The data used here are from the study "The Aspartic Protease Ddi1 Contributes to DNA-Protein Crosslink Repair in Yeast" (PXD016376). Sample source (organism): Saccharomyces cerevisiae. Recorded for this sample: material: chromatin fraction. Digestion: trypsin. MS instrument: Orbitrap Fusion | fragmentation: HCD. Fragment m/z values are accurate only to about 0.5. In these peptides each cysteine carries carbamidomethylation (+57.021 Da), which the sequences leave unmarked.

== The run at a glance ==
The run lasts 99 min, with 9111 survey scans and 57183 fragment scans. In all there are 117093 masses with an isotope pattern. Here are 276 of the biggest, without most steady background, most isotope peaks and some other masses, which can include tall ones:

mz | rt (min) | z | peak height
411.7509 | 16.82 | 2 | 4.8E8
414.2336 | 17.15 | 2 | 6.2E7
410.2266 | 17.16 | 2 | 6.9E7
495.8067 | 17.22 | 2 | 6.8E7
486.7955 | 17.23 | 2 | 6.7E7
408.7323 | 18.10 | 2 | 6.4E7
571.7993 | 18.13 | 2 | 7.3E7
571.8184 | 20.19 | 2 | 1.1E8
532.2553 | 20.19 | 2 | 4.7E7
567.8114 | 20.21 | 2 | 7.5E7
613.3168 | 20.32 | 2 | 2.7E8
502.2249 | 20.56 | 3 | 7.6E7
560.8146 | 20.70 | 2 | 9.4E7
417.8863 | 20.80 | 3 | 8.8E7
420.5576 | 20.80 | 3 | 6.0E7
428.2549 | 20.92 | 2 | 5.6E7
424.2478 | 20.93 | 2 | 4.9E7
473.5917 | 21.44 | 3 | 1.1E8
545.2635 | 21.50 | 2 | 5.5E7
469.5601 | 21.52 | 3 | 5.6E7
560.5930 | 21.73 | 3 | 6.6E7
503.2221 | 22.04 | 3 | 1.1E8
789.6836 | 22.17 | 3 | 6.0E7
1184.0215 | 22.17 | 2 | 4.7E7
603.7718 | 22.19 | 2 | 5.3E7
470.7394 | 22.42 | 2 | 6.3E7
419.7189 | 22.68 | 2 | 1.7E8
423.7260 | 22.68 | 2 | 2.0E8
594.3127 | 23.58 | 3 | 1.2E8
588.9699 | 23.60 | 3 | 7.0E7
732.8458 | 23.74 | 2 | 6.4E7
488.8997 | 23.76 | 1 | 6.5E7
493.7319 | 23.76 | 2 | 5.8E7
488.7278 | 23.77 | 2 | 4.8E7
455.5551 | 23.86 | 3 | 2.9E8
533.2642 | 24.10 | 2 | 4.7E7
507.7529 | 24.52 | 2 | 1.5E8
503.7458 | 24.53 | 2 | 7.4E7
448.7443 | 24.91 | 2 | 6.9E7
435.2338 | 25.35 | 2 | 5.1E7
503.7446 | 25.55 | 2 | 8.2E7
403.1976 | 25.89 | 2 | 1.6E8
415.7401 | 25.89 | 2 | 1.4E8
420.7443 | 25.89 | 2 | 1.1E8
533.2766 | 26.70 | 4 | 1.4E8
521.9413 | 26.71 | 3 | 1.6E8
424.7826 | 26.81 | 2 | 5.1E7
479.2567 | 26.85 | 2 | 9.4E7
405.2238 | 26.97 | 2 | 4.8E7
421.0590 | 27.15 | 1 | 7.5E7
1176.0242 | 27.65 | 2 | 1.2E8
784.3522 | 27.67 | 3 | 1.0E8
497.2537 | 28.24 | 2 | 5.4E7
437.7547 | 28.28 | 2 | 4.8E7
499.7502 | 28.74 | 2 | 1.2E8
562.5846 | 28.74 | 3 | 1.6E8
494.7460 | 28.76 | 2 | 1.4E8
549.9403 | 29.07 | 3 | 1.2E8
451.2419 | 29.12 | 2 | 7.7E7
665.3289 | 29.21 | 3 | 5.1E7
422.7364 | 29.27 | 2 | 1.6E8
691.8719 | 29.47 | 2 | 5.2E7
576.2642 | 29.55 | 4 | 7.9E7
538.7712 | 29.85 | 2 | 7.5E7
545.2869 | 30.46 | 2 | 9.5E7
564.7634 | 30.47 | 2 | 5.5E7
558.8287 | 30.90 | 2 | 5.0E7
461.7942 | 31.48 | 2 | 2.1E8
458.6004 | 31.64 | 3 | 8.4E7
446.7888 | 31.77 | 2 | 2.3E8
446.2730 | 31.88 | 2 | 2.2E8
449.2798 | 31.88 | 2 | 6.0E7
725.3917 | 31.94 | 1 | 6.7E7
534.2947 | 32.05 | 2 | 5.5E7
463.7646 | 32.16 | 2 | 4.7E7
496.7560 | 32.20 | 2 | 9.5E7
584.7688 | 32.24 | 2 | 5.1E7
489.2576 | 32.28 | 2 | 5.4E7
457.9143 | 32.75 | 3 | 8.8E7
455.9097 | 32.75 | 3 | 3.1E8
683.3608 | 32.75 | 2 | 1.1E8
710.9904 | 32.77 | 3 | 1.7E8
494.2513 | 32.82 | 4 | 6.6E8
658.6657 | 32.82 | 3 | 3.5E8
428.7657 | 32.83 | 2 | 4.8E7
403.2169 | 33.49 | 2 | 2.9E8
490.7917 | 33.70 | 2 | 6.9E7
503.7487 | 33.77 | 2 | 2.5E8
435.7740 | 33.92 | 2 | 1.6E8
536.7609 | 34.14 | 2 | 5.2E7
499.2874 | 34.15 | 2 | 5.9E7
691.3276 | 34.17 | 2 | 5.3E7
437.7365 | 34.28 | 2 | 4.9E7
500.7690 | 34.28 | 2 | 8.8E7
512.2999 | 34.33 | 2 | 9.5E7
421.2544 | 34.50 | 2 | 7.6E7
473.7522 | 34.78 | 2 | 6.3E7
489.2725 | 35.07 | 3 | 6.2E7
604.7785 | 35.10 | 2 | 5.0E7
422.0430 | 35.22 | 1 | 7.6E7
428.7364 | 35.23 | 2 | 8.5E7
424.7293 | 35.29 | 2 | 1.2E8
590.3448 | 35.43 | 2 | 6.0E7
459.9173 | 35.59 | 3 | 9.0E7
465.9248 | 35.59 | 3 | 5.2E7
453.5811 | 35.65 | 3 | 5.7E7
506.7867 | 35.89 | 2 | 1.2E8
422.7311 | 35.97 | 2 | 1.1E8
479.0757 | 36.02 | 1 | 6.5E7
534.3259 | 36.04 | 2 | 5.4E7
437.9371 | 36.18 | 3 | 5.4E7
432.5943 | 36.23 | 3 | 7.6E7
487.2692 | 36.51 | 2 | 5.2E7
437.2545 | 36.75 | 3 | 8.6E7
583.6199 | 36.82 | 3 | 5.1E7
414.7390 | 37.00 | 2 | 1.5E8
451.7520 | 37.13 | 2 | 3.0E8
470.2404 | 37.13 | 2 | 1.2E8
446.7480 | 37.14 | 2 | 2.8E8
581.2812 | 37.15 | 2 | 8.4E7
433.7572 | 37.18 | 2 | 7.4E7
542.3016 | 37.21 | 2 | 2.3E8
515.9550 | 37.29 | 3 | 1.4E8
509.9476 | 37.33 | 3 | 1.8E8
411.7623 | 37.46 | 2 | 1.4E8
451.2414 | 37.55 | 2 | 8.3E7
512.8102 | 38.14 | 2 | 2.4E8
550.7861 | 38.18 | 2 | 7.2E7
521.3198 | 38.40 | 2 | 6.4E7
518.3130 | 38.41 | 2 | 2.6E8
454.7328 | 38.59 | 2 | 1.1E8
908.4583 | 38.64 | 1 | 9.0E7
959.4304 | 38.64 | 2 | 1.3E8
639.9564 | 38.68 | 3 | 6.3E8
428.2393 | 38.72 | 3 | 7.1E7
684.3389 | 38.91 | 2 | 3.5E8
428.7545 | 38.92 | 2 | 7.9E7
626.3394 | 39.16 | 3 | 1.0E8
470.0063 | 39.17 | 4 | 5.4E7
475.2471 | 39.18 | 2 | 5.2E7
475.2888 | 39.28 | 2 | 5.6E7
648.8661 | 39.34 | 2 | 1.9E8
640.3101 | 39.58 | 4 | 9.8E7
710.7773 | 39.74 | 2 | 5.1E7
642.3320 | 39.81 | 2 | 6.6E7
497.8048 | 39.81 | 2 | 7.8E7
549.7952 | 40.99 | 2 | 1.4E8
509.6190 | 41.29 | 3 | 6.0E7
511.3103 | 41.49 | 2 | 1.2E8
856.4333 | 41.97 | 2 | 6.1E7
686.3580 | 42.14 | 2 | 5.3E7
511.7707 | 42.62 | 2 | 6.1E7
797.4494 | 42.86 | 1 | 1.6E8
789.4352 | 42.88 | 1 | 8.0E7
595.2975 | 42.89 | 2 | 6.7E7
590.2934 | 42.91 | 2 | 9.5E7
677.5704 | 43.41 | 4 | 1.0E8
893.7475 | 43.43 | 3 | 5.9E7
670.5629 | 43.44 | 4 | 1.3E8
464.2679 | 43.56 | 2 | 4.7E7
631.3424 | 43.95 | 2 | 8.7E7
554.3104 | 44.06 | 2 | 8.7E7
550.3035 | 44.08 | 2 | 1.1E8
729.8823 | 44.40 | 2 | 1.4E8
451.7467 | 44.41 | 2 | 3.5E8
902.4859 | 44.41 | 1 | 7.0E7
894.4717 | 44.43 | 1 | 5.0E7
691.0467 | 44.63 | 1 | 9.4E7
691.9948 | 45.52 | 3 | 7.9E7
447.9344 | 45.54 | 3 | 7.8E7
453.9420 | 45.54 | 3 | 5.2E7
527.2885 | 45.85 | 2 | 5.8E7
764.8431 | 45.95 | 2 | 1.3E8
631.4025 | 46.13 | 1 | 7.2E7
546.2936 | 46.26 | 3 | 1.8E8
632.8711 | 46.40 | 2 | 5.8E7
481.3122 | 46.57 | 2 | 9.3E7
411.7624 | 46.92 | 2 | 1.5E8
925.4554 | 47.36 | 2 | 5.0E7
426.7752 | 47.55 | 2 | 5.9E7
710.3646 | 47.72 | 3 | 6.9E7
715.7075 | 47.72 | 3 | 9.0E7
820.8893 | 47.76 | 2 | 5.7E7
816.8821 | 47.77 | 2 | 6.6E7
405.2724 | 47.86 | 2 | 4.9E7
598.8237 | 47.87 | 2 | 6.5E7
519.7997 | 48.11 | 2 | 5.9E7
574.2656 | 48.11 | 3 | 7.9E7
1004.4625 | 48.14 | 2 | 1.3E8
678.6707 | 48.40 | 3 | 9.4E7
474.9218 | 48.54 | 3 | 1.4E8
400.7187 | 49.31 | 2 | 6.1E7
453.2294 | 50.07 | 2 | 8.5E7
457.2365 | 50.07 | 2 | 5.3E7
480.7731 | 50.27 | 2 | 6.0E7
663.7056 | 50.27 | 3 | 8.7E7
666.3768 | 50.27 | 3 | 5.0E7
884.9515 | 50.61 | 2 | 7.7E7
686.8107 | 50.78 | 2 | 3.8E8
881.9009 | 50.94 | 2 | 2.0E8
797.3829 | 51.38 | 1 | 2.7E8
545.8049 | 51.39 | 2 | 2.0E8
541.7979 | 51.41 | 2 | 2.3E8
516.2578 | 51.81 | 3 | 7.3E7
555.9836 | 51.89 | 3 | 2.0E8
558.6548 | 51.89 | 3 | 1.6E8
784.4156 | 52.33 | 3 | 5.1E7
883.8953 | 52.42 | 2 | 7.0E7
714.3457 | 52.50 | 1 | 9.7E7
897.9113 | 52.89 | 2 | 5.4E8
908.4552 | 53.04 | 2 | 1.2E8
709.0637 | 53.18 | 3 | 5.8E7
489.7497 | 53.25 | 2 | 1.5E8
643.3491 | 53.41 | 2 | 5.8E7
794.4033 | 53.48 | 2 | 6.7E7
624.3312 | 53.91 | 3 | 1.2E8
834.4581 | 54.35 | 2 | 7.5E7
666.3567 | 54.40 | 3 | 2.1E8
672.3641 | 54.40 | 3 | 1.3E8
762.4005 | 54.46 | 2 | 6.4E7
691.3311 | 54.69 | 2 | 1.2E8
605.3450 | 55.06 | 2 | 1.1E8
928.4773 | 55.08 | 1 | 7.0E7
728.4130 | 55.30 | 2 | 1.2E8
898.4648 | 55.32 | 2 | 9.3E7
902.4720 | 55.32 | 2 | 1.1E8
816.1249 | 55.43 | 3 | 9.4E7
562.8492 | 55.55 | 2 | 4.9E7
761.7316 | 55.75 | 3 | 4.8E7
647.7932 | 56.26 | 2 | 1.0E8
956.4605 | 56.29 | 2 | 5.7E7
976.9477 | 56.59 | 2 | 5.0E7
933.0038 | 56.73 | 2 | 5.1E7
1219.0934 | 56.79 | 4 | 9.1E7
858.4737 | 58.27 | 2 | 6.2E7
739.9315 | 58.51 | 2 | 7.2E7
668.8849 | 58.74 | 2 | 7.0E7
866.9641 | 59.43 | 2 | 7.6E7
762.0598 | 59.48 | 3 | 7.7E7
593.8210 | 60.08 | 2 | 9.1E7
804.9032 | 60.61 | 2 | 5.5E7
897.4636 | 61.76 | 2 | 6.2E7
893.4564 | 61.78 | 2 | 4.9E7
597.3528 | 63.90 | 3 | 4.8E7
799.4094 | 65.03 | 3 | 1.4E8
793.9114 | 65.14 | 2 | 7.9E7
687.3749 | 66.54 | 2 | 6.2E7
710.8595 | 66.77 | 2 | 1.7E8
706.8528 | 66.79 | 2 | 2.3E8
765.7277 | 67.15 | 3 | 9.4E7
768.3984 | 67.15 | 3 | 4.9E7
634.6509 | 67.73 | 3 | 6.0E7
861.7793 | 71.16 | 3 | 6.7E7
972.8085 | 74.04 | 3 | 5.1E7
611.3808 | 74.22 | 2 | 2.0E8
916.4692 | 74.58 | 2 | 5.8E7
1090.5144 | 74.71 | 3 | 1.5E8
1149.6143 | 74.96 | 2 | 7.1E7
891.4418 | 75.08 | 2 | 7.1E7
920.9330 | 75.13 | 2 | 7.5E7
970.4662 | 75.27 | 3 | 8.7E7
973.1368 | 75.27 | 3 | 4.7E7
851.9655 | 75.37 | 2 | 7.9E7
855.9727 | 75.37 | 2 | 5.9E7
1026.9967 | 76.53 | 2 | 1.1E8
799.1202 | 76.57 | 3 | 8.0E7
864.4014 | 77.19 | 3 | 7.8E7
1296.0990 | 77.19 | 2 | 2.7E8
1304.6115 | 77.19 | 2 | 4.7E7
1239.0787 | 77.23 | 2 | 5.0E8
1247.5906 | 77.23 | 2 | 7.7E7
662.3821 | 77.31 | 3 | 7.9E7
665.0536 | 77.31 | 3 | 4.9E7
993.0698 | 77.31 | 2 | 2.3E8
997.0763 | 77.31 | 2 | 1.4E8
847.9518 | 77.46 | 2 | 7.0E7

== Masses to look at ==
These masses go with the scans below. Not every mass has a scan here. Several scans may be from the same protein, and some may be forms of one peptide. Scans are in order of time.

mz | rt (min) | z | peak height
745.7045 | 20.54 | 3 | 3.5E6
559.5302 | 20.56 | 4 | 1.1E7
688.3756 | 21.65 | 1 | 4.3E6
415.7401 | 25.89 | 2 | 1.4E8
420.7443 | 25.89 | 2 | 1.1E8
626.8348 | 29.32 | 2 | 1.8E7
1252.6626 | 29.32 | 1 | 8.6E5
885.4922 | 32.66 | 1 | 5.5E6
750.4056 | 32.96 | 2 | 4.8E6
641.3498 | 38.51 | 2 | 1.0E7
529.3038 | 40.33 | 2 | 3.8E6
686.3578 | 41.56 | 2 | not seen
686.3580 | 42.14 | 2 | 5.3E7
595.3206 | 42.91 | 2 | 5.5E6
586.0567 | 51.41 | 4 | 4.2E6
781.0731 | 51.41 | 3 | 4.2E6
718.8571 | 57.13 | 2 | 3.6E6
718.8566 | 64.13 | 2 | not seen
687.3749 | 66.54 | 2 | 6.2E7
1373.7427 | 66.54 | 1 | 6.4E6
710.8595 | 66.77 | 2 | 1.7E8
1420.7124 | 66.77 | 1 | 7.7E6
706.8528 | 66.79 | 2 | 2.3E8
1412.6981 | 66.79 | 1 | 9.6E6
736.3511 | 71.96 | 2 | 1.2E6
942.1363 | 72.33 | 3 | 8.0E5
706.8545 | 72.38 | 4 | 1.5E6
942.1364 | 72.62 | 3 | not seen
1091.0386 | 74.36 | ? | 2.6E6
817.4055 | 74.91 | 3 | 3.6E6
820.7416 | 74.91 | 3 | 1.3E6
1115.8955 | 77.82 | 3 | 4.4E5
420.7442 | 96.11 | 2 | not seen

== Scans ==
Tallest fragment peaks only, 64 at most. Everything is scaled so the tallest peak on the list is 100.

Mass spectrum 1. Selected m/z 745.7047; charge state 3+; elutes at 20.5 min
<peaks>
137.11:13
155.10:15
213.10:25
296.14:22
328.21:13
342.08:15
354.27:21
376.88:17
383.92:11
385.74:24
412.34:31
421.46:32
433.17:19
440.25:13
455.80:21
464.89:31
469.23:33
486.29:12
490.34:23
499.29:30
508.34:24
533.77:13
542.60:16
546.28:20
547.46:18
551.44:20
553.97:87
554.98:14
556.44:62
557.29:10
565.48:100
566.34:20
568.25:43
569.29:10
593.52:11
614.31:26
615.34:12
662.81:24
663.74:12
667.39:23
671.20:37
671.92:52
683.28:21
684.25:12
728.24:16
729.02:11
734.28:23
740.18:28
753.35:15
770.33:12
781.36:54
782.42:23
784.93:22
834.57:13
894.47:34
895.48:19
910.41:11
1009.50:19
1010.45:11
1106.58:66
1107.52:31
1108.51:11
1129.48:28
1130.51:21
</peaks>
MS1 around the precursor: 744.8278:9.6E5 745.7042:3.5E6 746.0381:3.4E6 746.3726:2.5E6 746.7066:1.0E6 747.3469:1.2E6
Putative peptide: SAHHIHSASSNPDINVVDAQK(+8.01)
Confidence: confident, 99%
From: Transposon Ty1-DR6 Gag-Pol polyprotein (TY1B-DR6, P0C2I3) (or a close relative)
Matched peaks: y1 155.10 | y3 354.27 | y4 469.23 | y5 568.25 | y6 667.39 | y7 781.36 | y8 894.47 | y9 1009.50 | y10 1106.58 | y10++ 553.97 | b3 296.14 | b4 433.17 | b5 546.28 | b6 683.28 | b6++ 342.08 | b7 770.33 | b7++ 385.74 | b8++ 421.46 | b9++ 464.89 | b10++ 508.34 | b11 1129.48 | b11++ 565.48 | b13++ 671.20 | b15++ 784.93 | b16++ 834.57 | y1-H2O 137.11 | b9-H2O 910.41 | b10-H2O++ 499.29 | y5 isotope 569.29 | b6 isotope 684.25 | y7 isotope 782.42 | y8 isotope 895.48 | y9 isotope 1010.45 | y10 isotope 1107.52 | b11 isotope 1130.51

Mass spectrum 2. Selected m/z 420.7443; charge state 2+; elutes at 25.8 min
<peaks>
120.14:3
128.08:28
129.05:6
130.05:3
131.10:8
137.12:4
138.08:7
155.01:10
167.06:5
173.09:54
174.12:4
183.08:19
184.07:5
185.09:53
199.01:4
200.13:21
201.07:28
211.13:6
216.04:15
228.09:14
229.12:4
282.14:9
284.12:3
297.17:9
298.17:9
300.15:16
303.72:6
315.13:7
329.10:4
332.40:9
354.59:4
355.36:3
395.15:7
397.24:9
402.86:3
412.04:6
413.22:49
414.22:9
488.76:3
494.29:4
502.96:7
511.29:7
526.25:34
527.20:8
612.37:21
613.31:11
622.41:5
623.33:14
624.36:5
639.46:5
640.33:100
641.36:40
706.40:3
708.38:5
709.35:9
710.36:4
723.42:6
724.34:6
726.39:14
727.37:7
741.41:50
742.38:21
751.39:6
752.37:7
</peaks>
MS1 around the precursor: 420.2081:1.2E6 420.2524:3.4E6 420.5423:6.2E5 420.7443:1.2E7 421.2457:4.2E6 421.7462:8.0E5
Putative peptide: VTNIIDR(+10.01)
Confidence: tentative, 50%
Competing matches: VTNILDR(+10.01) (tentative, 50%)
These differ only by I and L, which have the same mass.
From: Transposon Ty1-DR6 Gag-Pol polyprotein (TY1B-DR6, P0C2I3) (or a close relative)
Matched peaks (top candidate): y1 185.09 | y2 300.15 | y3 413.22 | y4 526.25 | y5 640.33 | y6 741.41 | b2 201.07 | b3 315.13 | y1-H2O 167.06 | y2-H2O 282.14 | y3-H2O 395.15 | y5-H2O 622.41 | y5-NH3 623.33 | y6-H2O 723.42 | y6-NH3 724.34 | b2-H2O 183.08 | b3-H2O 297.17 | b3-NH3 298.17 | a2 173.09 | y3 isotope 414.22 | y4 isotope 527.20 | y5-NH3 isotope 624.36 | y5 isotope 641.36 | y6 isotope 742.38

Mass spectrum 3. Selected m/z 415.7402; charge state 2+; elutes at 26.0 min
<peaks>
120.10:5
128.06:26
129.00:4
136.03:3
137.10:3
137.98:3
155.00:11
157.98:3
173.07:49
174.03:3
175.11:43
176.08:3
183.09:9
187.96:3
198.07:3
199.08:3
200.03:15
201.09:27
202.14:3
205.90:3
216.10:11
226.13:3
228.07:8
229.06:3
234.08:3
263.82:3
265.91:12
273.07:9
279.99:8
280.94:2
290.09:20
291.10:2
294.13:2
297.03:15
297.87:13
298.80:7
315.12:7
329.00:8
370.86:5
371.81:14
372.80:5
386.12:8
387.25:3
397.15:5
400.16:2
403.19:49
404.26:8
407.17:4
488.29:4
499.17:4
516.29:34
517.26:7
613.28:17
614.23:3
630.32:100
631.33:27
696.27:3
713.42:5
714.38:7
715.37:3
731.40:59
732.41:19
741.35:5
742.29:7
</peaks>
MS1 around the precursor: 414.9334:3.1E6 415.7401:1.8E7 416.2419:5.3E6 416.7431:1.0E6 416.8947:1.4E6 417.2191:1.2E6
Putative peptide: VTNIIDR
Confidence: tentative, 50%
Competing matches: VTNILDR (tentative, 50%)
These differ only by I and L, which have the same mass.
From: Transposon Ty1-DR6 Gag-Pol polyprotein (TY1B-DR6, P0C2I3) (or a close relative)
Matched peaks (top candidate): y1 175.11 | y2 290.09 | y3 403.19 | y4 516.29 | y5 630.32 | y6 731.40 | b2 201.09 | b3 315.12 | y2-NH3 273.07 | y5-NH3 613.28 | y6-H2O 713.42 | y6-NH3 714.38 | b2-H2O 183.09 | b3-H2O 297.03 | a2 173.07 | y3 isotope 404.26 | y4 isotope 517.26 | y5-NH3 isotope 614.23 | y5 isotope 631.33 | y6-NH3 isotope 715.37 | y6 isotope 732.41

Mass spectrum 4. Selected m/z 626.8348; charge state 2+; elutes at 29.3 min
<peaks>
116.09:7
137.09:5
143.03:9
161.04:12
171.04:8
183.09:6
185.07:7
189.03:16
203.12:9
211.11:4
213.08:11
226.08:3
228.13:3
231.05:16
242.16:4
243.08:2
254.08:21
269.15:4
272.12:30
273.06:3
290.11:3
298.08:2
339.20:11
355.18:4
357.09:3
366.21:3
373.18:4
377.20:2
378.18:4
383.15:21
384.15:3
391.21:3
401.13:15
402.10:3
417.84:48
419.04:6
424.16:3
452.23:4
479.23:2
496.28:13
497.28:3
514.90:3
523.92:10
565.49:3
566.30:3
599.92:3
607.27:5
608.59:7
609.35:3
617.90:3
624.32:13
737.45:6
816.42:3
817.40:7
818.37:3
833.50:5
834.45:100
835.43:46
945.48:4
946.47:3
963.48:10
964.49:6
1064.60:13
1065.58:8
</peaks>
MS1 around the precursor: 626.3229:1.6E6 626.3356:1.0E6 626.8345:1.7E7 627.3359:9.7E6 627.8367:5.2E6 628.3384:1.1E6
Putative peptide: STTEPIQLNNK(+8.01)
Confidence: confident, 99%
From: Transposon Ty1-DR6 Gag-Pol polyprotein (TY1B-DR6, P0C2I3) (or a close relative)
Matched peaks: y2 269.15 | y3 383.15 | y4 496.28 | y5 624.32 | y6 737.45 | y7 834.45 | y7++ 417.84 | y8 963.48 | y9 1064.60 | b2 189.03 | b3 290.11 | y1-H2O 137.09 | y3-NH3 366.21 | y4-NH3 479.23 | y5-NH3 607.27 | y7-H2O 816.42 | y7-NH3 817.40 | y8-H2O 945.48 | y9-H2O++ 523.92 | b2-H2O 171.04 | b3-H2O 272.12 | b4-H2O 401.13 | a2 161.04 | a4 391.21 | p-H2O++ 617.90 | y3 isotope 384.15 | y4 isotope 497.28 | y7-NH3 isotope 818.37 | y7 isotope 835.43 | y8 isotope 964.49 | y9 isotope 1065.58

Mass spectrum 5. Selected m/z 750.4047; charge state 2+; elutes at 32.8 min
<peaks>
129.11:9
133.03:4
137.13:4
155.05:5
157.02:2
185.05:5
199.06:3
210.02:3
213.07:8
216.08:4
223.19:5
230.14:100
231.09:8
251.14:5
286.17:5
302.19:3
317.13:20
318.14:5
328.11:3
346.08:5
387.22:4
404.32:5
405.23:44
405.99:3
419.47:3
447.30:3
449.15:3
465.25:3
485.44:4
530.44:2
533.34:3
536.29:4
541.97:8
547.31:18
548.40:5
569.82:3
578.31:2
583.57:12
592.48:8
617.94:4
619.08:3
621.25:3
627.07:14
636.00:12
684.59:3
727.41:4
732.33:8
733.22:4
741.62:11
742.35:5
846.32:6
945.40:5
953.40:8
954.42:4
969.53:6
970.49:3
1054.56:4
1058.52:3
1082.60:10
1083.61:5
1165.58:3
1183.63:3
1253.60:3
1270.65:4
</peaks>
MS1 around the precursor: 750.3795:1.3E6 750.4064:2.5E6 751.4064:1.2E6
Putative peptide: KYVRPPPMLTSPN
Confidence: leaning, 80%
Competing matches: KYVRPPPMITSPN (doubtful, 15%)
These differ only by I and L, which have the same mass.
From: Transposon Ty1-DR6 Gag-Pol polyprotein (TY1B-DR6, P0C2I3) (or a close relative)
Matched peaks (top candidate): y1 133.03 | y2 230.14 | y3 317.13 | y9 953.40 | b4 547.31 | b8 969.53 | b9 1082.60 | b9++ 541.97 | b10 1183.63 | b10++ 592.48 | b11 1270.65 | b11++ 636.00 | y2-NH3 213.07 | y7-NH3 742.35 | b4-NH3 530.44 | b10-H2O 1165.58 | b11-NH3 1253.60 | b11-H2O++ 627.07 | p-H2O++ 741.62 | b4 isotope 548.40 | y9 isotope 954.42 | b8 isotope 970.49 | b9 isotope 1083.61

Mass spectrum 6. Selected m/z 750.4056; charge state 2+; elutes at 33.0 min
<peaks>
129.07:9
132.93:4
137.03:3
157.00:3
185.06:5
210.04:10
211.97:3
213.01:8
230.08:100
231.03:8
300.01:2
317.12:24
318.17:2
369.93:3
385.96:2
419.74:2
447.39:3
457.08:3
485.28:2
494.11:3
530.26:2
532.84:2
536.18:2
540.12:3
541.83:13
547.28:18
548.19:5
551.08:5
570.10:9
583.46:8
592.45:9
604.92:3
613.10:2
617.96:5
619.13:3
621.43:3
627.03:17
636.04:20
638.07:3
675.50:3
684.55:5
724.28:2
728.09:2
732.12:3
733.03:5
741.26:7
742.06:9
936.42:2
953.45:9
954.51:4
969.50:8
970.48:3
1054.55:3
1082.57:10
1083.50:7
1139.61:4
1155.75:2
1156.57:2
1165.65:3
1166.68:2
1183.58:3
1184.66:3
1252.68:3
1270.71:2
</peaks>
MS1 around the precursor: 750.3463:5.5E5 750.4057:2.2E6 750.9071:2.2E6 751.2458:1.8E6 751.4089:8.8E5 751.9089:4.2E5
Putative peptide: KYVRPPPMLTSPN
Confidence: leaning, 80%
Competing matches: KYVRPPPMITSPN (doubtful, 15%)
These differ only by I and L, which have the same mass.
From: Transposon Ty1-DR6 Gag-Pol polyprotein (TY1B-DR6, P0C2I3) (or a close relative)
Matched peaks (top candidate): y1 132.93 | y2 230.08 | y3 317.12 | y9 953.45 | y11++ 604.92 | b4 547.28 | b8 969.50 | b9 1082.57 | b9++ 541.83 | b10 1183.58 | b10++ 592.45 | b11 1270.71 | b11++ 636.04 | y2-NH3 213.01 | y3-NH3 300.01 | y9-NH3 936.42 | b4-NH3 530.26 | b10-H2O 1165.65 | b10-H2O++ 583.46 | b11-H2O 1252.68 | b11-H2O++ 627.03 | a9 1054.55 | b4 isotope 548.19 | y9 isotope 954.51 | b8 isotope 970.48 | b9 isotope 1083.50 | b10 isotope 1184.66

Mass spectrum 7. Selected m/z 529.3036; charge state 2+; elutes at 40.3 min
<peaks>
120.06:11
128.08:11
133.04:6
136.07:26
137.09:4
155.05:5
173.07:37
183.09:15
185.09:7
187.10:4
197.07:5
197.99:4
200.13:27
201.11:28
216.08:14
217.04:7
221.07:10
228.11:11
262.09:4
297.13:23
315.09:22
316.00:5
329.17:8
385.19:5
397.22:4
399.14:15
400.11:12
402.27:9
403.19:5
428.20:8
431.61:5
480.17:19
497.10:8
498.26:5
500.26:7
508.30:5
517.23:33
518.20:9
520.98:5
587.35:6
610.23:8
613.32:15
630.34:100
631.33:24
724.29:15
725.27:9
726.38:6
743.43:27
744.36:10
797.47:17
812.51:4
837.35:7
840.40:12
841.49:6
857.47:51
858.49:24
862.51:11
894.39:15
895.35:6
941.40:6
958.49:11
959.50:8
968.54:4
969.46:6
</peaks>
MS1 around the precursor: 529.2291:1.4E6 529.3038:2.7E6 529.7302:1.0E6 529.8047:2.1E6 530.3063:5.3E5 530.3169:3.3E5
Putative peptide: VTNIIDRLN
Confidence: tentative, 50%
Competing matches: VTNILDRLN (tentative, 50%)
These differ only by I and L, which have the same mass.
From: Transposon Ty1-DR6 Gag-Pol polyprotein (TY1B-DR6, P0C2I3) (or a close relative)
Matched peaks (top candidate): y1 133.04 | y3 402.27 | y4 517.23 | y5 630.34 | y6 743.43 | y7 857.47 | y8 958.49 | b2 201.11 | b3 315.09 | b4 428.20 | b7 812.51 | y2-H2O 228.11 | y3-NH3 385.19 | y4-NH3 500.26 | y5-NH3 613.32 | y7-NH3 840.40 | y8-NH3 941.40 | b2-H2O 183.09 | b3-H2O 297.13 | a2 173.07 | y4 isotope 518.20 | y5 isotope 631.33 | y6 isotope 744.36 | y7-NH3 isotope 841.49 | y7 isotope 858.49 | y8 isotope 959.50

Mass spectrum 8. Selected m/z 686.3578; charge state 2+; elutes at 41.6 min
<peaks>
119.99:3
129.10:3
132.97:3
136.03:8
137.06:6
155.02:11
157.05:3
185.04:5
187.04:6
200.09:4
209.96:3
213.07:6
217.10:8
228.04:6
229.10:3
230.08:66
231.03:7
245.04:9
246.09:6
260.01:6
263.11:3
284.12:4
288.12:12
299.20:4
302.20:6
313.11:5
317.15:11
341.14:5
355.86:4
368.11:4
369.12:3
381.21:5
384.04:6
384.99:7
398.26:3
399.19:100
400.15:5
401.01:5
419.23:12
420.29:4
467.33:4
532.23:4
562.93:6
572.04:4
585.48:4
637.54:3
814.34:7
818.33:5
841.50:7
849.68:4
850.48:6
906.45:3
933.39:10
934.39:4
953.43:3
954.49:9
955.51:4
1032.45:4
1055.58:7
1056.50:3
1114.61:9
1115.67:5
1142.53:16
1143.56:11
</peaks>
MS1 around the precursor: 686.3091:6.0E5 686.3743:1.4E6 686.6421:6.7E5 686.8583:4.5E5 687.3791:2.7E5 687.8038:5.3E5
Putative peptide: YVRPPPMLTSPN
Confidence: leaning, 80%
Competing matches: YVRPPPMITSPN (doubtful, 15%)
These differ only by I and L, which have the same mass.
From: Transposon Ty1-DR6 Gag-Pol polyprotein (TY1B-DR6, P0C2I3) (or a close relative)
Matched peaks (top candidate): y1 132.97 | y2 230.08 | y3 317.15 | y9 953.43 | b2 263.11 | b3 419.23 | b7 841.50 | b8 954.49 | b9 1055.58 | b10 1142.53 | y2-NH3 213.07 | y3-H2O 299.20 | b2-H2O 245.04 | a10 1114.61 | b3 isotope 420.29 | b8 isotope 955.51 | b9 isotope 1056.50 | b10 isotope 1143.56

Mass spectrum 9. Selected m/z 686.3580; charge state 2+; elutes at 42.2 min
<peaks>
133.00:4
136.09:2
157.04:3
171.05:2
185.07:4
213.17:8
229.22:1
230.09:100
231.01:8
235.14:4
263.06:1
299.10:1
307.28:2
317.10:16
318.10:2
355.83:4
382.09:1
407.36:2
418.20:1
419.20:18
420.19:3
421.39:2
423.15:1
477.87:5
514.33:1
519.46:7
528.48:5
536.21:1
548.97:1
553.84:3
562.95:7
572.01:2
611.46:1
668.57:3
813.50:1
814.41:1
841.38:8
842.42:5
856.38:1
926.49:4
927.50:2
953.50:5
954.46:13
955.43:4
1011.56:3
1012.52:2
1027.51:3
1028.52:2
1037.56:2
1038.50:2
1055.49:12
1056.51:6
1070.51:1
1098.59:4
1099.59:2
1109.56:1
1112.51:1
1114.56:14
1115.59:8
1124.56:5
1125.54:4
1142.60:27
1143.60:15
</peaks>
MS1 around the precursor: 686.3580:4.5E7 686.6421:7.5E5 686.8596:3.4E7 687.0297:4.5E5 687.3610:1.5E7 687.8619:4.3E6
Putative peptide: YVRPPPMLTSPN
Confidence: leaning, 80%
Competing matches: YVRPPPMITSPN (doubtful, 15%)
These differ only by I and L, which have the same mass.
From: Transposon Ty1-DR6 Gag-Pol polyprotein (TY1B-DR6, P0C2I3) (or a close relative)
Matched peaks (top candidate): y1 133.00 | y2 230.09 | y3 317.10 | y4 418.20 | y9 953.50 | b3 419.20 | b7 841.38 | b8 954.46 | b9 1055.49 | b10 1142.60 | b9-H2O 1037.56 | b10-H2O 1124.56 | a2 235.14 | a8 926.49 | a9 1027.51 | a10 1114.56 | b3 isotope 420.19 | b7 isotope 842.42 | b8 isotope 955.43 | b9 isotope 1056.51 | b10 isotope 1143.60

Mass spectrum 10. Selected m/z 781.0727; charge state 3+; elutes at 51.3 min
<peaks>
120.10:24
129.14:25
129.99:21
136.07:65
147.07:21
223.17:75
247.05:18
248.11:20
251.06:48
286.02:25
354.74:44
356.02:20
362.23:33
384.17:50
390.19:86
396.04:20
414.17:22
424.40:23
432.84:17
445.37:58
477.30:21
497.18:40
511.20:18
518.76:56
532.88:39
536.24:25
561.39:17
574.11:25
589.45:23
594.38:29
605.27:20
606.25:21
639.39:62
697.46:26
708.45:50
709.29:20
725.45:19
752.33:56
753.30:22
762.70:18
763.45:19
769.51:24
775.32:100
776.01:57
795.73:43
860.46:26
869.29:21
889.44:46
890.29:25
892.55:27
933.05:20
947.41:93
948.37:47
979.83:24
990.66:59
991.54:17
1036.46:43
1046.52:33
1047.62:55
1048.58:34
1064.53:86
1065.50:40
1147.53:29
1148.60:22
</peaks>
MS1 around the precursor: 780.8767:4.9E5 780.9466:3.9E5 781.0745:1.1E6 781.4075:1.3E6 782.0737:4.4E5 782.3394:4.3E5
Putative peptide: RNIPINAIGDLQFHFQDNTK
Confidence: confident, 99%
From: Transposon Ty1-DR6 Gag-Pol polyprotein (TY1B-DR6, P0C2I3) (or a close relative)
Matched peaks: y1 147.07 | y2 248.11 | y3 362.23 | y4 477.30 | y5 605.27 | y6 752.33 | y7 889.44 | y7++ 445.37 | y8 1036.46 | y8++ 518.76 | y10++ 639.39 | y12++ 725.45 | y17++ 979.83 | b2++ 136.07 | b3 384.17 | b5 594.38 | b6 708.45 | b6++ 354.74 | b7++ 390.19 | b8 892.55 | b10 1064.53 | b10++ 532.88 | b11++ 589.45 | b14++ 795.73 | b15++ 869.29 | b16++ 933.05 | b17++ 990.66 | b18++ 1047.62 | y9-NH3 1147.53 | a1 129.14 | p-H2O+++ 775.32 | immonium F 120.10 | b6 isotope 709.29 | y6 isotope 753.30 | y7 isotope 890.29 | b10 isotope 1065.50 | y9-NH3 isotope 1148.60

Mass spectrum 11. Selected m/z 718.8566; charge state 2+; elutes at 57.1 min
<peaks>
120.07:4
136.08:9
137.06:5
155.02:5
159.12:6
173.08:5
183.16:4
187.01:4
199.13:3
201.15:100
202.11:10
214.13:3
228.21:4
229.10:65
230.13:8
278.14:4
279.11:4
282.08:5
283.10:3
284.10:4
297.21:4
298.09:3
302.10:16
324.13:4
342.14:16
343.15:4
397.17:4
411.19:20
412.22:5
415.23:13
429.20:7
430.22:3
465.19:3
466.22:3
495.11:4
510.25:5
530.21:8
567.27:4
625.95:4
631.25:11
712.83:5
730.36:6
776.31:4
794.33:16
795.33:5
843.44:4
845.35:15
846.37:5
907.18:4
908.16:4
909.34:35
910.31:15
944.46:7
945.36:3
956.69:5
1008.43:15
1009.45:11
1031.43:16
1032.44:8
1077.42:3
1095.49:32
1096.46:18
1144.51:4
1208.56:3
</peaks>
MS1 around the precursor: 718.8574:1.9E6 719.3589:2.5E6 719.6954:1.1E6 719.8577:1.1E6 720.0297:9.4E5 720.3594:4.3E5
Putative peptide: DILSVDYTDIM(+15.99)K(+8.01)
Confidence: confident, 99%
From: Transposon Ty1-DR6 Gag-Pol polyprotein (TY1B-DR6, P0C2I3) (or a close relative)
Matched peaks: y1 155.02 | y2 302.10 | y3 415.23 | y4 530.21 | y5 631.25 | y6 794.33 | y7 909.34 | y8 1008.43 | y9 1095.49 | y10 1208.56 | b2 229.10 | b3 342.14 | b4 429.20 | y2-H2O 284.10 | y3-H2O 397.17 | y6-H2O 776.31 | y9-H2O 1077.42 | b3-H2O 324.13 | b4-H2O 411.19 | b5-H2O 510.25 | a2 201.15 | immonium Y 136.08 | b4-H2O isotope 412.22 | b4 isotope 430.22 | y6 isotope 795.33 | y7 isotope 910.31 | y8 isotope 1009.45 | y9 isotope 1096.46

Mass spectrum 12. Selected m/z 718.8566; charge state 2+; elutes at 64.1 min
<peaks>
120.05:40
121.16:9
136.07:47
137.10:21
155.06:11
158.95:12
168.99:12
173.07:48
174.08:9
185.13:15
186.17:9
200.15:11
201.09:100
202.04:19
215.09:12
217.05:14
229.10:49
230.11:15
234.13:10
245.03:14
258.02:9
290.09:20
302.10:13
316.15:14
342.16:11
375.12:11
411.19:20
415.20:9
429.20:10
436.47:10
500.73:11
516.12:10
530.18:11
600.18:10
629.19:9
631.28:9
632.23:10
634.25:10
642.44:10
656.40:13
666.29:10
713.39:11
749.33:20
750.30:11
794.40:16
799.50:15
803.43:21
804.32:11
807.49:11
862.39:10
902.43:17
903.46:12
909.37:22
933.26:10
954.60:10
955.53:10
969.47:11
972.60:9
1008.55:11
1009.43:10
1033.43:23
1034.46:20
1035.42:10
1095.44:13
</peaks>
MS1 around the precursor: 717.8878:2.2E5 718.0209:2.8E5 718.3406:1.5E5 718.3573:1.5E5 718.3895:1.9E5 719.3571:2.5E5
Same precursor as scan 11, but 7 min later. Shared peaks include that scan's y2, y3, y4, y5, y6, y7, y8 and y9.
Putative peptide: DILSVDYTDIM(+15.99)K(+8.01)
Confidence: confident, 99%
From: Transposon Ty1-DR6 Gag-Pol polyprotein (TY1B-DR6, P0C2I3) (or a close relative)
Matched peaks: y1 155.06 | y2 302.10 | y3 415.20 | y4 530.18 | y5 631.28 | y6 794.40 | y7 909.37 | y8 1008.55 | y9 1095.44 | b2 229.10 | b3 342.16 | b4 429.20 | b4-H2O 411.19 | a2 201.09 | immonium Y 136.07

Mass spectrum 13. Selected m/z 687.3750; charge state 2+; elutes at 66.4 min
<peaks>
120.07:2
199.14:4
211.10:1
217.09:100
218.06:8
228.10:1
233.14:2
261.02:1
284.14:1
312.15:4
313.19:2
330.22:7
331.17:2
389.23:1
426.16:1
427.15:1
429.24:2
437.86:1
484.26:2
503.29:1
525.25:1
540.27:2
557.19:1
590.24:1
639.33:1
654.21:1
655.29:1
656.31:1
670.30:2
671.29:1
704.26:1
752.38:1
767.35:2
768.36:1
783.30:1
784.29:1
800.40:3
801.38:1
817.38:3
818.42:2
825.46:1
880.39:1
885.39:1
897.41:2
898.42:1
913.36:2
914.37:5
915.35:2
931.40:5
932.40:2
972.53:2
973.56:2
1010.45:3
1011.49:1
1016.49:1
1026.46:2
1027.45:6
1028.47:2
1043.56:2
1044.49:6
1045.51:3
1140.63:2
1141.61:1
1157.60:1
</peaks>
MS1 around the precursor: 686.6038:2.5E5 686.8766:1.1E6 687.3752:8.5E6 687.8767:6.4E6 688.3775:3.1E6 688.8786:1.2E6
Putative peptide: FLQNSNLGGIIPT
Confidence: confident, 99%
From: Transposon Ty1-DR6 Gag-Pol polyprotein (TY1B-DR6, P0C2I3) (or a close relative)
Matched peaks: y2 217.09 | y3 330.22 | b7 817.38 | b9 931.40 | b10 1044.49 | y2-H2O 199.14 | y3-H2O 312.15 | y6-NH3 540.27 | b7-NH3 800.40 | b9-NH3 914.37 | b10-NH3 1027.45 | b7-NH3 isotope 801.38 | b9-NH3 isotope 915.35 | b9 isotope 932.40 | b10-NH3 isotope 1028.47 | b10 isotope 1045.51

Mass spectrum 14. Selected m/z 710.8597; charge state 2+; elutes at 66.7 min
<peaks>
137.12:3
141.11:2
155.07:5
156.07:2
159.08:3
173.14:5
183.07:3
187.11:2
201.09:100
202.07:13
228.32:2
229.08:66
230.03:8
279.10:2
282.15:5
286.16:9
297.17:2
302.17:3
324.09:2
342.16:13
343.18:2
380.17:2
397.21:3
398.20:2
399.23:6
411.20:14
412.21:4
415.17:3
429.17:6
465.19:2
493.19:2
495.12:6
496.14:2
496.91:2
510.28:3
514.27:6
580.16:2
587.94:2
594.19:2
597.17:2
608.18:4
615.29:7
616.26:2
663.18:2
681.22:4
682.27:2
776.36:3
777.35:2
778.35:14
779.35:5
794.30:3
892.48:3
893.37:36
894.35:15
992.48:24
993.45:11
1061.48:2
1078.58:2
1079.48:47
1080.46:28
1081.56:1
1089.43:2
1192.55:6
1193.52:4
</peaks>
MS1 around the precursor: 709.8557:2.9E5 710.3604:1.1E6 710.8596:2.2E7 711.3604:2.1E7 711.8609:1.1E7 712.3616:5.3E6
Against scan 11, this peptide measures about 15.99 Da lighter. Recurring here: that scan's b2, b3, b4 and y1. Shifted by that mass: scan 11's y2 to 286.16, y3 to 399.23, y4 to 514.27, y5 to 615.29, y6 to 778.35.
Putative peptide: DILSVDYTDIMK(+8.01)
Confidence: confident, 99%
From: Transposon Ty1-DR6 Gag-Pol polyprotein (TY1B-DR6, P0C2I3) (or a close relative)
Matched peaks: y1 155.07 | y2 286.16 | y3 399.23 | y4 514.27 | y5 615.29 | y6 778.35 | y7 893.37 | y8 992.48 | y9 1079.48 | y10 1192.55 | b2 229.08 | b3 342.16 | b4 429.17 | y1-H2O 137.12 | y9-H2O 1061.48 | b4-H2O 411.20 | b5-H2O 510.28 | a2 201.09 | y5 isotope 616.26 | y6 isotope 779.35 | y7 isotope 894.35 | y8 isotope 993.45 | y9 isotope 1080.46 | y10 isotope 1193.52

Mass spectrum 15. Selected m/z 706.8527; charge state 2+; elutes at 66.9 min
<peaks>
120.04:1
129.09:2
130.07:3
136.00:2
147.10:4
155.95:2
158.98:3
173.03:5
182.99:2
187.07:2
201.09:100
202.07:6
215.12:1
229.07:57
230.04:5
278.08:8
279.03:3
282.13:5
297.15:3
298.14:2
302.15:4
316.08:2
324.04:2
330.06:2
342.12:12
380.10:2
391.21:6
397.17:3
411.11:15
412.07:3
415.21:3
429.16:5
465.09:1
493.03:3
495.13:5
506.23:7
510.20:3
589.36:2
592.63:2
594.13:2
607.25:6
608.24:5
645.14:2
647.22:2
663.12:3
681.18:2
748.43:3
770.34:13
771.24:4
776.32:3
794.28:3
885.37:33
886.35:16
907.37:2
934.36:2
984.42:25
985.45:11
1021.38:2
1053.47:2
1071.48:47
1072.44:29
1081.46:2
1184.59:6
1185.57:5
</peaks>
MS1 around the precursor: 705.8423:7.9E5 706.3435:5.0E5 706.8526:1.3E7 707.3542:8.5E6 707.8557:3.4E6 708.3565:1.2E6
Compared with scan 14, this peptide measures about 8.01 Da lighter. Shared peaks include that scan's b2, b3 and b4. Moved by the same mass: that scan's y1 to 147.10, y2 to 278.08, y3 to 391.21, y4 to 506.23, y5 to 607.25.
Putative peptide: DILSVDYTDIMK
Confidence: confident, 99%
From: Transposon Ty1-DR6 Gag-Pol polyprotein (TY1B-DR6, P0C2I3) (or a close relative)
Matched peaks: y1 147.10 | y2 278.08 | y3 391.21 | y4 506.23 | y5 607.25 | y6 770.34 | y7 885.37 | y8 984.42 | y9 1071.48 | y10 1184.59 | b2 229.07 | b3 342.12 | b4 429.16 | b8 907.37 | y1-H2O 129.09 | y1-NH3 130.07 | y9-H2O 1053.47 | b4-H2O 411.11 | b5-H2O 510.20 | a2 201.09 | immonium Y 136.00 | b4-H2O isotope 412.07 | y6 isotope 771.24 | y7 isotope 886.35 | y8 isotope 985.45 | y9 isotope 1072.44 | y10 isotope 1185.57

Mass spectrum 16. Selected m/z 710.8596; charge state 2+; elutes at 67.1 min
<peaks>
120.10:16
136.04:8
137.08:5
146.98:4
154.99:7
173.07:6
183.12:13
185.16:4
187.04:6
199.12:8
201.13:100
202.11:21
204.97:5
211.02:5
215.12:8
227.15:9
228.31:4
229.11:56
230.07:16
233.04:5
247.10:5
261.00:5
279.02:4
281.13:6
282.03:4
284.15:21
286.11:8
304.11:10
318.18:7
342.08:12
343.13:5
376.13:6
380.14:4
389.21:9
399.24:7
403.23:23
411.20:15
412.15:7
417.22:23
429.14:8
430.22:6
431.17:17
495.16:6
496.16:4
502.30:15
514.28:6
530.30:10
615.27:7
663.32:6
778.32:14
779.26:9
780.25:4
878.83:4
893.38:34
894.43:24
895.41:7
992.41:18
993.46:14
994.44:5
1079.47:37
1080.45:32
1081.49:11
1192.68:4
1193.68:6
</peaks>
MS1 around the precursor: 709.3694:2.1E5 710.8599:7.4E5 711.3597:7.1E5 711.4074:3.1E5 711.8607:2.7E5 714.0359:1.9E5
The same precursor as scan 14 and at about the same time. The peaks in common include scan 14's y3, y4, y5, y6, y7, y8, y9 and y10.
Putative peptide: DILSVDYTDIMK(+8.01)
Confidence: confident, 99%
From: Transposon Ty1-DR6 Gag-Pol polyprotein (TY1B-DR6, P0C2I3) (or a close relative)
Matched peaks: y1 154.99 | y2 286.11 | y3 399.24 | y4 514.28 | y5 615.27 | y6 778.32 | y7 893.38 | y8 992.41 | y9 1079.47 | y10 1192.68 | b2 229.11 | b3 342.08 | b4 429.14 | b2-H2O 211.02 | b4-H2O 411.20 | a2 201.13 | immonium Y 136.04 | y7 isotope 894.43 | y8 isotope 993.46

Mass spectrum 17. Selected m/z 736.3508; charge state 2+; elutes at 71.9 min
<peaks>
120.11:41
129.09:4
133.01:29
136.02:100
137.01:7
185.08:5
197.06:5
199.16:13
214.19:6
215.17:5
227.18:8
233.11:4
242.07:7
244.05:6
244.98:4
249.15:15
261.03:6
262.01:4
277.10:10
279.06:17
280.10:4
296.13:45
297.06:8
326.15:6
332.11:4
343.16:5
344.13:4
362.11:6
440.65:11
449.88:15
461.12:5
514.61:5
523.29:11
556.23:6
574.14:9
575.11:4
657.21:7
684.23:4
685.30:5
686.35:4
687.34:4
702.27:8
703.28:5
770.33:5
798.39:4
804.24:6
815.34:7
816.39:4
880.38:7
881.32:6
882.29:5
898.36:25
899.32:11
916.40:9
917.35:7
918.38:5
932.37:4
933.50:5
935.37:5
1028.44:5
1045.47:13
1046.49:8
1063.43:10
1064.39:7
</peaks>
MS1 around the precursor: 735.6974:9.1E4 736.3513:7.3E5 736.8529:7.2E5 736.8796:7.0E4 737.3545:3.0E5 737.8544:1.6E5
Putative peptide: QITDDELTFLYN
Confidence: confident, 99%
From: Transposon Ty1-DR6 Gag-Pol polyprotein (TY1B-DR6, P0C2I3) (or a close relative)
Matched peaks: y1 133.01 | y2 296.13 | y5 657.21 | y6 770.33 | b2 242.07 | b3 343.16 | b6 702.27 | b7 815.34 | b8 916.40 | b9 1063.43 | y2-NH3 279.06 | b3-NH3 326.15 | b6-H2O 684.23 | b6-NH3 685.30 | b7-NH3 798.39 | b8-H2O 898.36 | b9-H2O 1045.47 | a2 214.19 | immonium F 120.11 | immonium Y 136.02 | b7 isotope 816.39 | b8-H2O isotope 899.32 | b9 isotope 1064.39

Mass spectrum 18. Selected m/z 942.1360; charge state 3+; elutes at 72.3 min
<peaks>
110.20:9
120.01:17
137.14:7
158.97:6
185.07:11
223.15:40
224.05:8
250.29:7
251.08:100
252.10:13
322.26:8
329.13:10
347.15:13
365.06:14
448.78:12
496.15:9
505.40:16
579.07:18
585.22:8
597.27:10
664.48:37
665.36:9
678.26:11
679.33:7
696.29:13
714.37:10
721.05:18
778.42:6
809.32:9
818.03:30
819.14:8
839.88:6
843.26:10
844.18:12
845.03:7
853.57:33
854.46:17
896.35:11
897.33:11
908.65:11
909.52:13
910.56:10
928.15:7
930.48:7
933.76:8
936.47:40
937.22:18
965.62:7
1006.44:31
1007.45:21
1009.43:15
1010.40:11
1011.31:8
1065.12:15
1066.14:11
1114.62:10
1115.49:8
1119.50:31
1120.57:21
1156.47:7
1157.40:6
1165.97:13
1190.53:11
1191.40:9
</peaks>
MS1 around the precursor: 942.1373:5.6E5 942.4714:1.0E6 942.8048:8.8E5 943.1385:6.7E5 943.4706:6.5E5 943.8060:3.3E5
Putative peptide: HLNMTVAELFLDIHAIYEEQQGSR(+10.01)
Confidence: confident, 99%
From: Transposon Ty1-DR6 Gag-Pol polyprotein (TY1B-DR6, P0C2I3) (or a close relative)
Matched peaks: y1 185.07 | y3 329.13 | y5 585.22 | y6 714.37 | y7 843.26 | y8 1006.44 | y9 1119.50 | y10 1190.53 | y11++ 664.48 | y12++ 721.05 | y13++ 778.42 | y15++ 908.65 | y18++ 1065.12 | y19++ 1114.62 | b2 251.08 | b3 365.06 | b4 496.15 | b5 597.27 | b6 696.29 | b8 896.35 | b8++ 448.78 | b9 1009.43 | b9++ 505.40 | b10 1156.47 | b14++ 818.03 | b15++ 853.57 | b3-H2O 347.15 | b6-H2O 678.26 | a2 223.15 | b14-NH3++ or b14-H2O++ 809.32 | p-H2O+++ 936.47 | immonium F 120.01 | y8 isotope 1007.45 | b9 isotope 1010.40 | y10 isotope 1191.40

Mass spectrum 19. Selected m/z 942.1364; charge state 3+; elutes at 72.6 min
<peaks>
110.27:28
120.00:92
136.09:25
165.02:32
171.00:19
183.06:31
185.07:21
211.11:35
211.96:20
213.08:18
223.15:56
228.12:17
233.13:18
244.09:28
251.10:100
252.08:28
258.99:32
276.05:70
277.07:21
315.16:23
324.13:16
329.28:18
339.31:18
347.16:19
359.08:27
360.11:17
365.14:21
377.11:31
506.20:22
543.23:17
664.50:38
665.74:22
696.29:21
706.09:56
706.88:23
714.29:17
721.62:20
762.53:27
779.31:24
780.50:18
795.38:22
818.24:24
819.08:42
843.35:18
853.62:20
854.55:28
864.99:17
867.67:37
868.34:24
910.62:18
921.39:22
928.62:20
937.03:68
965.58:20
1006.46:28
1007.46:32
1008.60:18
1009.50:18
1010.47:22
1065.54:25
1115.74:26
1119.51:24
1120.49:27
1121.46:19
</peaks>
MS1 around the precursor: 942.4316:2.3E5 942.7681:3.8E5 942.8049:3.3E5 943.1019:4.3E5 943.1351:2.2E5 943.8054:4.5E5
Same precursor as scan 18 and at about the same time. The peaks in common include that scan's b15++, y1, y3, y6, y7, y8, y9 and y11++.
Putative peptide: HLNMTVAELFLDIHAIYEEQQGSR(+10.01)
Confidence: confident, 99%
From: Transposon Ty1-DR6 Gag-Pol polyprotein (TY1B-DR6, P0C2I3) (or a close relative)
Matched peaks: y1 185.07 | y3 329.28 | y3++ 165.02 | y6 714.29 | y7 843.35 | y8 1006.46 | y9 1119.51 | y11++ 664.50 | b2 251.10 | b3 365.14 | b3++ 183.06 | b9 1009.50 | b14++ 818.24 | b15++ 853.62 | b19++ 1120.49 | b2-H2O 233.13 | b3-H2O 347.16 | a2 223.15 | b6 or y6-H2O 696.29 | immonium F 120.00 | immonium Y 136.09

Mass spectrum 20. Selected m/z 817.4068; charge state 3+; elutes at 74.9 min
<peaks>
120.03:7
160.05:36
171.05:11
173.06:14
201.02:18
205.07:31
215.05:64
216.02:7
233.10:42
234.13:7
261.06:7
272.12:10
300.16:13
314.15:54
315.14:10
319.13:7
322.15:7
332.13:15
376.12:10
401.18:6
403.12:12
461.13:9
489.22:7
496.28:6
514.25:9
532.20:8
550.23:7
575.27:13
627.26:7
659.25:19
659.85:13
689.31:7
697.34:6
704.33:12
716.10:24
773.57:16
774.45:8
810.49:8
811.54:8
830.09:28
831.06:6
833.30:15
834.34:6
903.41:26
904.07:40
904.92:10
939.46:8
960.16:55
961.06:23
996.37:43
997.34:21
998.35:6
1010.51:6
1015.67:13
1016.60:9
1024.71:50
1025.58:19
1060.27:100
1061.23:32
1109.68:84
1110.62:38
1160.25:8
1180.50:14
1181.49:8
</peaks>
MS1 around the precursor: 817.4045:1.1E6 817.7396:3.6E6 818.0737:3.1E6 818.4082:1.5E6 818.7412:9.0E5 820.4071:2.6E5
Putative peptide: MTVAELFLDIHAIYEEQQGSR
Confidence: confident, 99%
From: Transposon Ty1-DR6 Gag-Pol polyprotein (TY1B-DR6, P0C2I3) (or a close relative)
Matched peaks: y3 319.13 | y3++ 160.05 | y5 575.27 | y6 704.33 | y7 833.30 | y8 996.37 | y10 1180.50 | y11++ 659.25 | y12++ 716.10 | y13++ 773.57 | y14++ 830.09 | y15++ 903.41 | y16++ 960.16 | y17++ 1024.71 | y18++ 1060.27 | y19++ 1109.68 | y20++ 1160.25 | b2 233.10 | b3 332.13 | b4 403.12 | b5 532.20 | y17-H2O++ 1015.67 | b2-H2O 215.05 | b3-H2O 314.15 | b5-H2O 514.25 | a2 205.07 | immonium F 120.03 | y7 isotope 834.34 | y8 isotope 997.34 | y10 isotope 1181.49

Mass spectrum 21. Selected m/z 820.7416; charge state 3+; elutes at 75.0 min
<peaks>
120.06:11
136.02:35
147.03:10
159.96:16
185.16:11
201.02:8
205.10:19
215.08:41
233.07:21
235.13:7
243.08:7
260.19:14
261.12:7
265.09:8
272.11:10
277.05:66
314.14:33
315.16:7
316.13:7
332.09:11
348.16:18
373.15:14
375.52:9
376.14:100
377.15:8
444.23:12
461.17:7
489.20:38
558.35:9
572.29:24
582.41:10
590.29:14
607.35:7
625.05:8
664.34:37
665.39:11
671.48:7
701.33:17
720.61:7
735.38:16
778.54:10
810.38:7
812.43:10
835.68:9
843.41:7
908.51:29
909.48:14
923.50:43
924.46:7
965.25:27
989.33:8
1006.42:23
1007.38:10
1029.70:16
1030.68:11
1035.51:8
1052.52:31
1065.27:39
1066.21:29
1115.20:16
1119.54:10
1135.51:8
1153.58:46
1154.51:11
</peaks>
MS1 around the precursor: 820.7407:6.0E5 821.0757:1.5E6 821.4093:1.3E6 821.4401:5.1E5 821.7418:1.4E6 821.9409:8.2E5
Relative to scan 20, the neutral mass is about 10.00 Da heavier. Recurring here: that scan's b2 and b3. Moved by the same mass, divided by the ion's charge: that scan's y7 to 843.41, y8 to 1006.42, y11++ to 664.34, y13++ to 778.54, y15++ to 908.51.
Putative peptide: MTVAELFLDIHAIYEEQQGSR(+10.01)
Confidence: confident, 99%
From: Transposon Ty1-DR6 Gag-Pol polyprotein (TY1B-DR6, P0C2I3) (or a close relative)
Matched peaks: y1 185.16 | y2 272.11 | y7 843.41 | y8 1006.42 | y9 1119.54 | y11++ 664.34 | y13++ 778.54 | y15++ 908.51 | y16++ 965.25 | y17++ 1029.70 | y18++ 1065.27 | b2 233.07 | b3 332.09 | b12++ 671.48 | y8-NH3 989.33 | b2-H2O 215.08 | b3-H2O 314.14 | b10-H2O++ 558.35 | a2 205.10 | immonium F 120.06 | immonium Y 136.02 | y8 isotope 1007.38

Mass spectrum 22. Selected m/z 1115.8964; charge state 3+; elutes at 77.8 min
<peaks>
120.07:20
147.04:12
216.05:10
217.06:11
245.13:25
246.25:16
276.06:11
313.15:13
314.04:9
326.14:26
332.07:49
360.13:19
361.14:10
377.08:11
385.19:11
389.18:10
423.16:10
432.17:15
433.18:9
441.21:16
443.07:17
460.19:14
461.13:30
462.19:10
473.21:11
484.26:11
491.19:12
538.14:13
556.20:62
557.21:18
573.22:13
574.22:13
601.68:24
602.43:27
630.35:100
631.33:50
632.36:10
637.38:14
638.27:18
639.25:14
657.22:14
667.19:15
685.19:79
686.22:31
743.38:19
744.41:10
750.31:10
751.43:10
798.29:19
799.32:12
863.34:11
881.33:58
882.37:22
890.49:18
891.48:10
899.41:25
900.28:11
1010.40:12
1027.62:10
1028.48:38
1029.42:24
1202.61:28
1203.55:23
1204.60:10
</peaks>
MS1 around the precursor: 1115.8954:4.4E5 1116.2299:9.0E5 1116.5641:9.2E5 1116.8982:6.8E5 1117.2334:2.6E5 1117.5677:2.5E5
Putative peptide: (-17.03)-QITDDELTFLYNTFQIFAPSQFLPTWVK
Confidence: confident, 99%
From: Transposon Ty1-DR6 Gag-Pol polyprotein (TY1B-DR6, P0C2I3) (or a close relative)
Matched peaks: y1 147.04 | y3 432.17 | y5 630.35 | y6 743.38 | y7 890.49 | y10 1202.61 | y11++ 637.38 | b3 326.14 | b4 441.21 | b5 556.20 | b6 685.19 | b7 798.29 | b8 899.41 | b4-H2O 423.16 | b5-H2O 538.14 | b6-H2O 667.19 | b8-H2O 881.33 | a6 657.22 | b9-H2O or b17-H2O++ 1028.48 | immonium F 120.07 | b5 isotope 557.21 | y5 isotope 631.33 | b6 isotope 686.22 | y6 isotope 744.41 | b7 isotope 799.32 | y7 isotope 891.48 | b8 isotope 900.28 | y10 isotope 1203.55

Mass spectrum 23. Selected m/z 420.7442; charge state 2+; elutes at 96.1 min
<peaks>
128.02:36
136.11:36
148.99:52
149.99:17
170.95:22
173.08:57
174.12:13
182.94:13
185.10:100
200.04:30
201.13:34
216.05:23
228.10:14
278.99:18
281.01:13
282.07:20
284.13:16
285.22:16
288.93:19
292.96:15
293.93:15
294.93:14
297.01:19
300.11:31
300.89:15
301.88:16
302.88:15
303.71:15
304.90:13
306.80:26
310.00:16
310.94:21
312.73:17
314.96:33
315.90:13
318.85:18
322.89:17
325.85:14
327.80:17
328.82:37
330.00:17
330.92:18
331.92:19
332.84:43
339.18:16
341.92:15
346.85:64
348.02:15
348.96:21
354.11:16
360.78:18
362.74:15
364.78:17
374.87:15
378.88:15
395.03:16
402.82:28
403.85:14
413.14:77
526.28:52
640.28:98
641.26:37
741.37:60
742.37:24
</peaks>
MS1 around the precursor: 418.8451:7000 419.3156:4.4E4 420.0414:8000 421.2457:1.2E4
Putative peptide: VTNIIDR(+10.01)
Confidence: tentative, 50%
Competing matches: VTNILDR(+10.01) (tentative, 50%)
These differ only by I and L, which have the same mass.
From: Transposon Ty1-DR6 Gag-Pol polyprotein (TY1B-DR6, P0C2I3) (or a close relative)
Matched peaks (top candidate): y1 185.10 | y2 300.11 | y3 413.14 | y4 526.28 | y5 640.28 | y6 741.37 | b2 201.13 | y2-H2O 282.07 | a2 173.08 | y5 isotope 641.26 | y6 isotope 742.37

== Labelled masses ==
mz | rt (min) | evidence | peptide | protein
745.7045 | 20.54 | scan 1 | SAHHIHSASSNPDINVVDAQK(+8.01) | TY1B-DR6 (or a close relative)
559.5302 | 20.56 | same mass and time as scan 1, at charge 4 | SAHHIHSASSNPDINVVDAQK(+8.01) | TY1B-DR6 (or a close relative)
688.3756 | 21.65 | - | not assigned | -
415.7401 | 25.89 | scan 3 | VTNIIDR (I or L uncertain) | TY1B-DR6 (or a close relative)
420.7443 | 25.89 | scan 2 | VTNIIDR(+10.01) (I or L uncertain) | TY1B-DR6 (or a close relative)
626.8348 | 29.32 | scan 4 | STTEPIQLNNK(+8.01) | TY1B-DR6 (or a close relative)
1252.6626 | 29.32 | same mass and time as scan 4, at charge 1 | STTEPIQLNNK(+8.01) | TY1B-DR6 (or a close relative)
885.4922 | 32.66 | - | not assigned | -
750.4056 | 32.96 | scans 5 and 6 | KYVRPPPMLTSPN (I or L uncertain) | TY1B-DR6 (or a close relative)
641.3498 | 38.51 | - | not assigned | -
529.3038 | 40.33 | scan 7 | VTNIIDRLN (I or L uncertain) | TY1B-DR6 (or a close relative)
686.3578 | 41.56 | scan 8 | YVRPPPMLTSPN (I or L uncertain) | TY1B-DR6 (or a close relative)
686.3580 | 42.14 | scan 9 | YVRPPPMLTSPN (I or L uncertain) | TY1B-DR6 (or a close relative)
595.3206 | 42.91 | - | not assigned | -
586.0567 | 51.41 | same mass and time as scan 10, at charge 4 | RNIPINAIGDLQFHFQDNTK | TY1B-DR6 (or a close relative)
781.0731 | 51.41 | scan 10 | RNIPINAIGDLQFHFQDNTK | TY1B-DR6 (or a close relative)
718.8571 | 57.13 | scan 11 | DILSVDYTDIM(+15.99)K(+8.01) | TY1B-DR6 (or a close relative)
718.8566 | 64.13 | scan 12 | DILSVDYTDIM(+15.99)K(+8.01) | TY1B-DR6 (or a close relative)
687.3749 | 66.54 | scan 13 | FLQNSNLGGIIPT | TY1B-DR6 (or a close relative)
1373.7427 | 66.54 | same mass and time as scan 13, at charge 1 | FLQNSNLGGIIPT | TY1B-DR6 (or a close relative)
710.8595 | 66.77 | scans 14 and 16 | DILSVDYTDIMK(+8.01) | TY1B-DR6 (or a close relative)
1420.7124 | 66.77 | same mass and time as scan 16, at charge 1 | DILSVDYTDIMK(+8.01) | TY1B-DR6 (or a close relative)
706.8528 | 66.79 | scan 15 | DILSVDYTDIMK | TY1B-DR6 (or a close relative)
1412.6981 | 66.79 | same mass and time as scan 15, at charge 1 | DILSVDYTDIMK | TY1B-DR6 (or a close relative)
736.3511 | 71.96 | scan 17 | QITDDELTFLYN | TY1B-DR6 (or a close relative)
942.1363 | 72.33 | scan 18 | HLNMTVAELFLDIHAIYEEQQGSR(+10.01) | TY1B-DR6 (or a close relative)
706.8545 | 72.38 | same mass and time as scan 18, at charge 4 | HLNMTVAELFLDIHAIYEEQQGSR(+10.01) | TY1B-DR6 (or a close relative)
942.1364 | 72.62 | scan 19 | HLNMTVAELFLDIHAIYEEQQGSR(+10.01) | TY1B-DR6 (or a close relative)
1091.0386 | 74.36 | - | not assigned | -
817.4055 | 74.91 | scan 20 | MTVAELFLDIHAIYEEQQGSR | TY1B-DR6 (or a close relative)
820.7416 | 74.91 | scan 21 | MTVAELFLDIHAIYEEQQGSR(+10.01) | TY1B-DR6 (or a close relative)
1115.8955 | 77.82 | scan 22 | (-17.03)-QITDDELTFLYNTFQIFAPSQFLPTWVK | TY1B-DR6 (or a close relative)
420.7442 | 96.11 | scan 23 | VTNIIDR(+10.01) (I or L uncertain) | TY1B-DR6 (or a close relative)

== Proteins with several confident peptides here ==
- Scans 1, 2, 3, 4, 5, 6, 7, 8, 9, 10, 11, 12, 13, 14, 15, 16, 17, 18, 19, 20, 21, 22 and 23: 13 peptides of Transposon Ty1-DR6 Gag-Pol polyprotein (TY1B-DR6, P0C2I3). These scans cover residues 167-179, 191-203, 211-250, 290-298, 331-354, 420-430 and 471-511 of its 1755 residues. Each could also come from a close relative.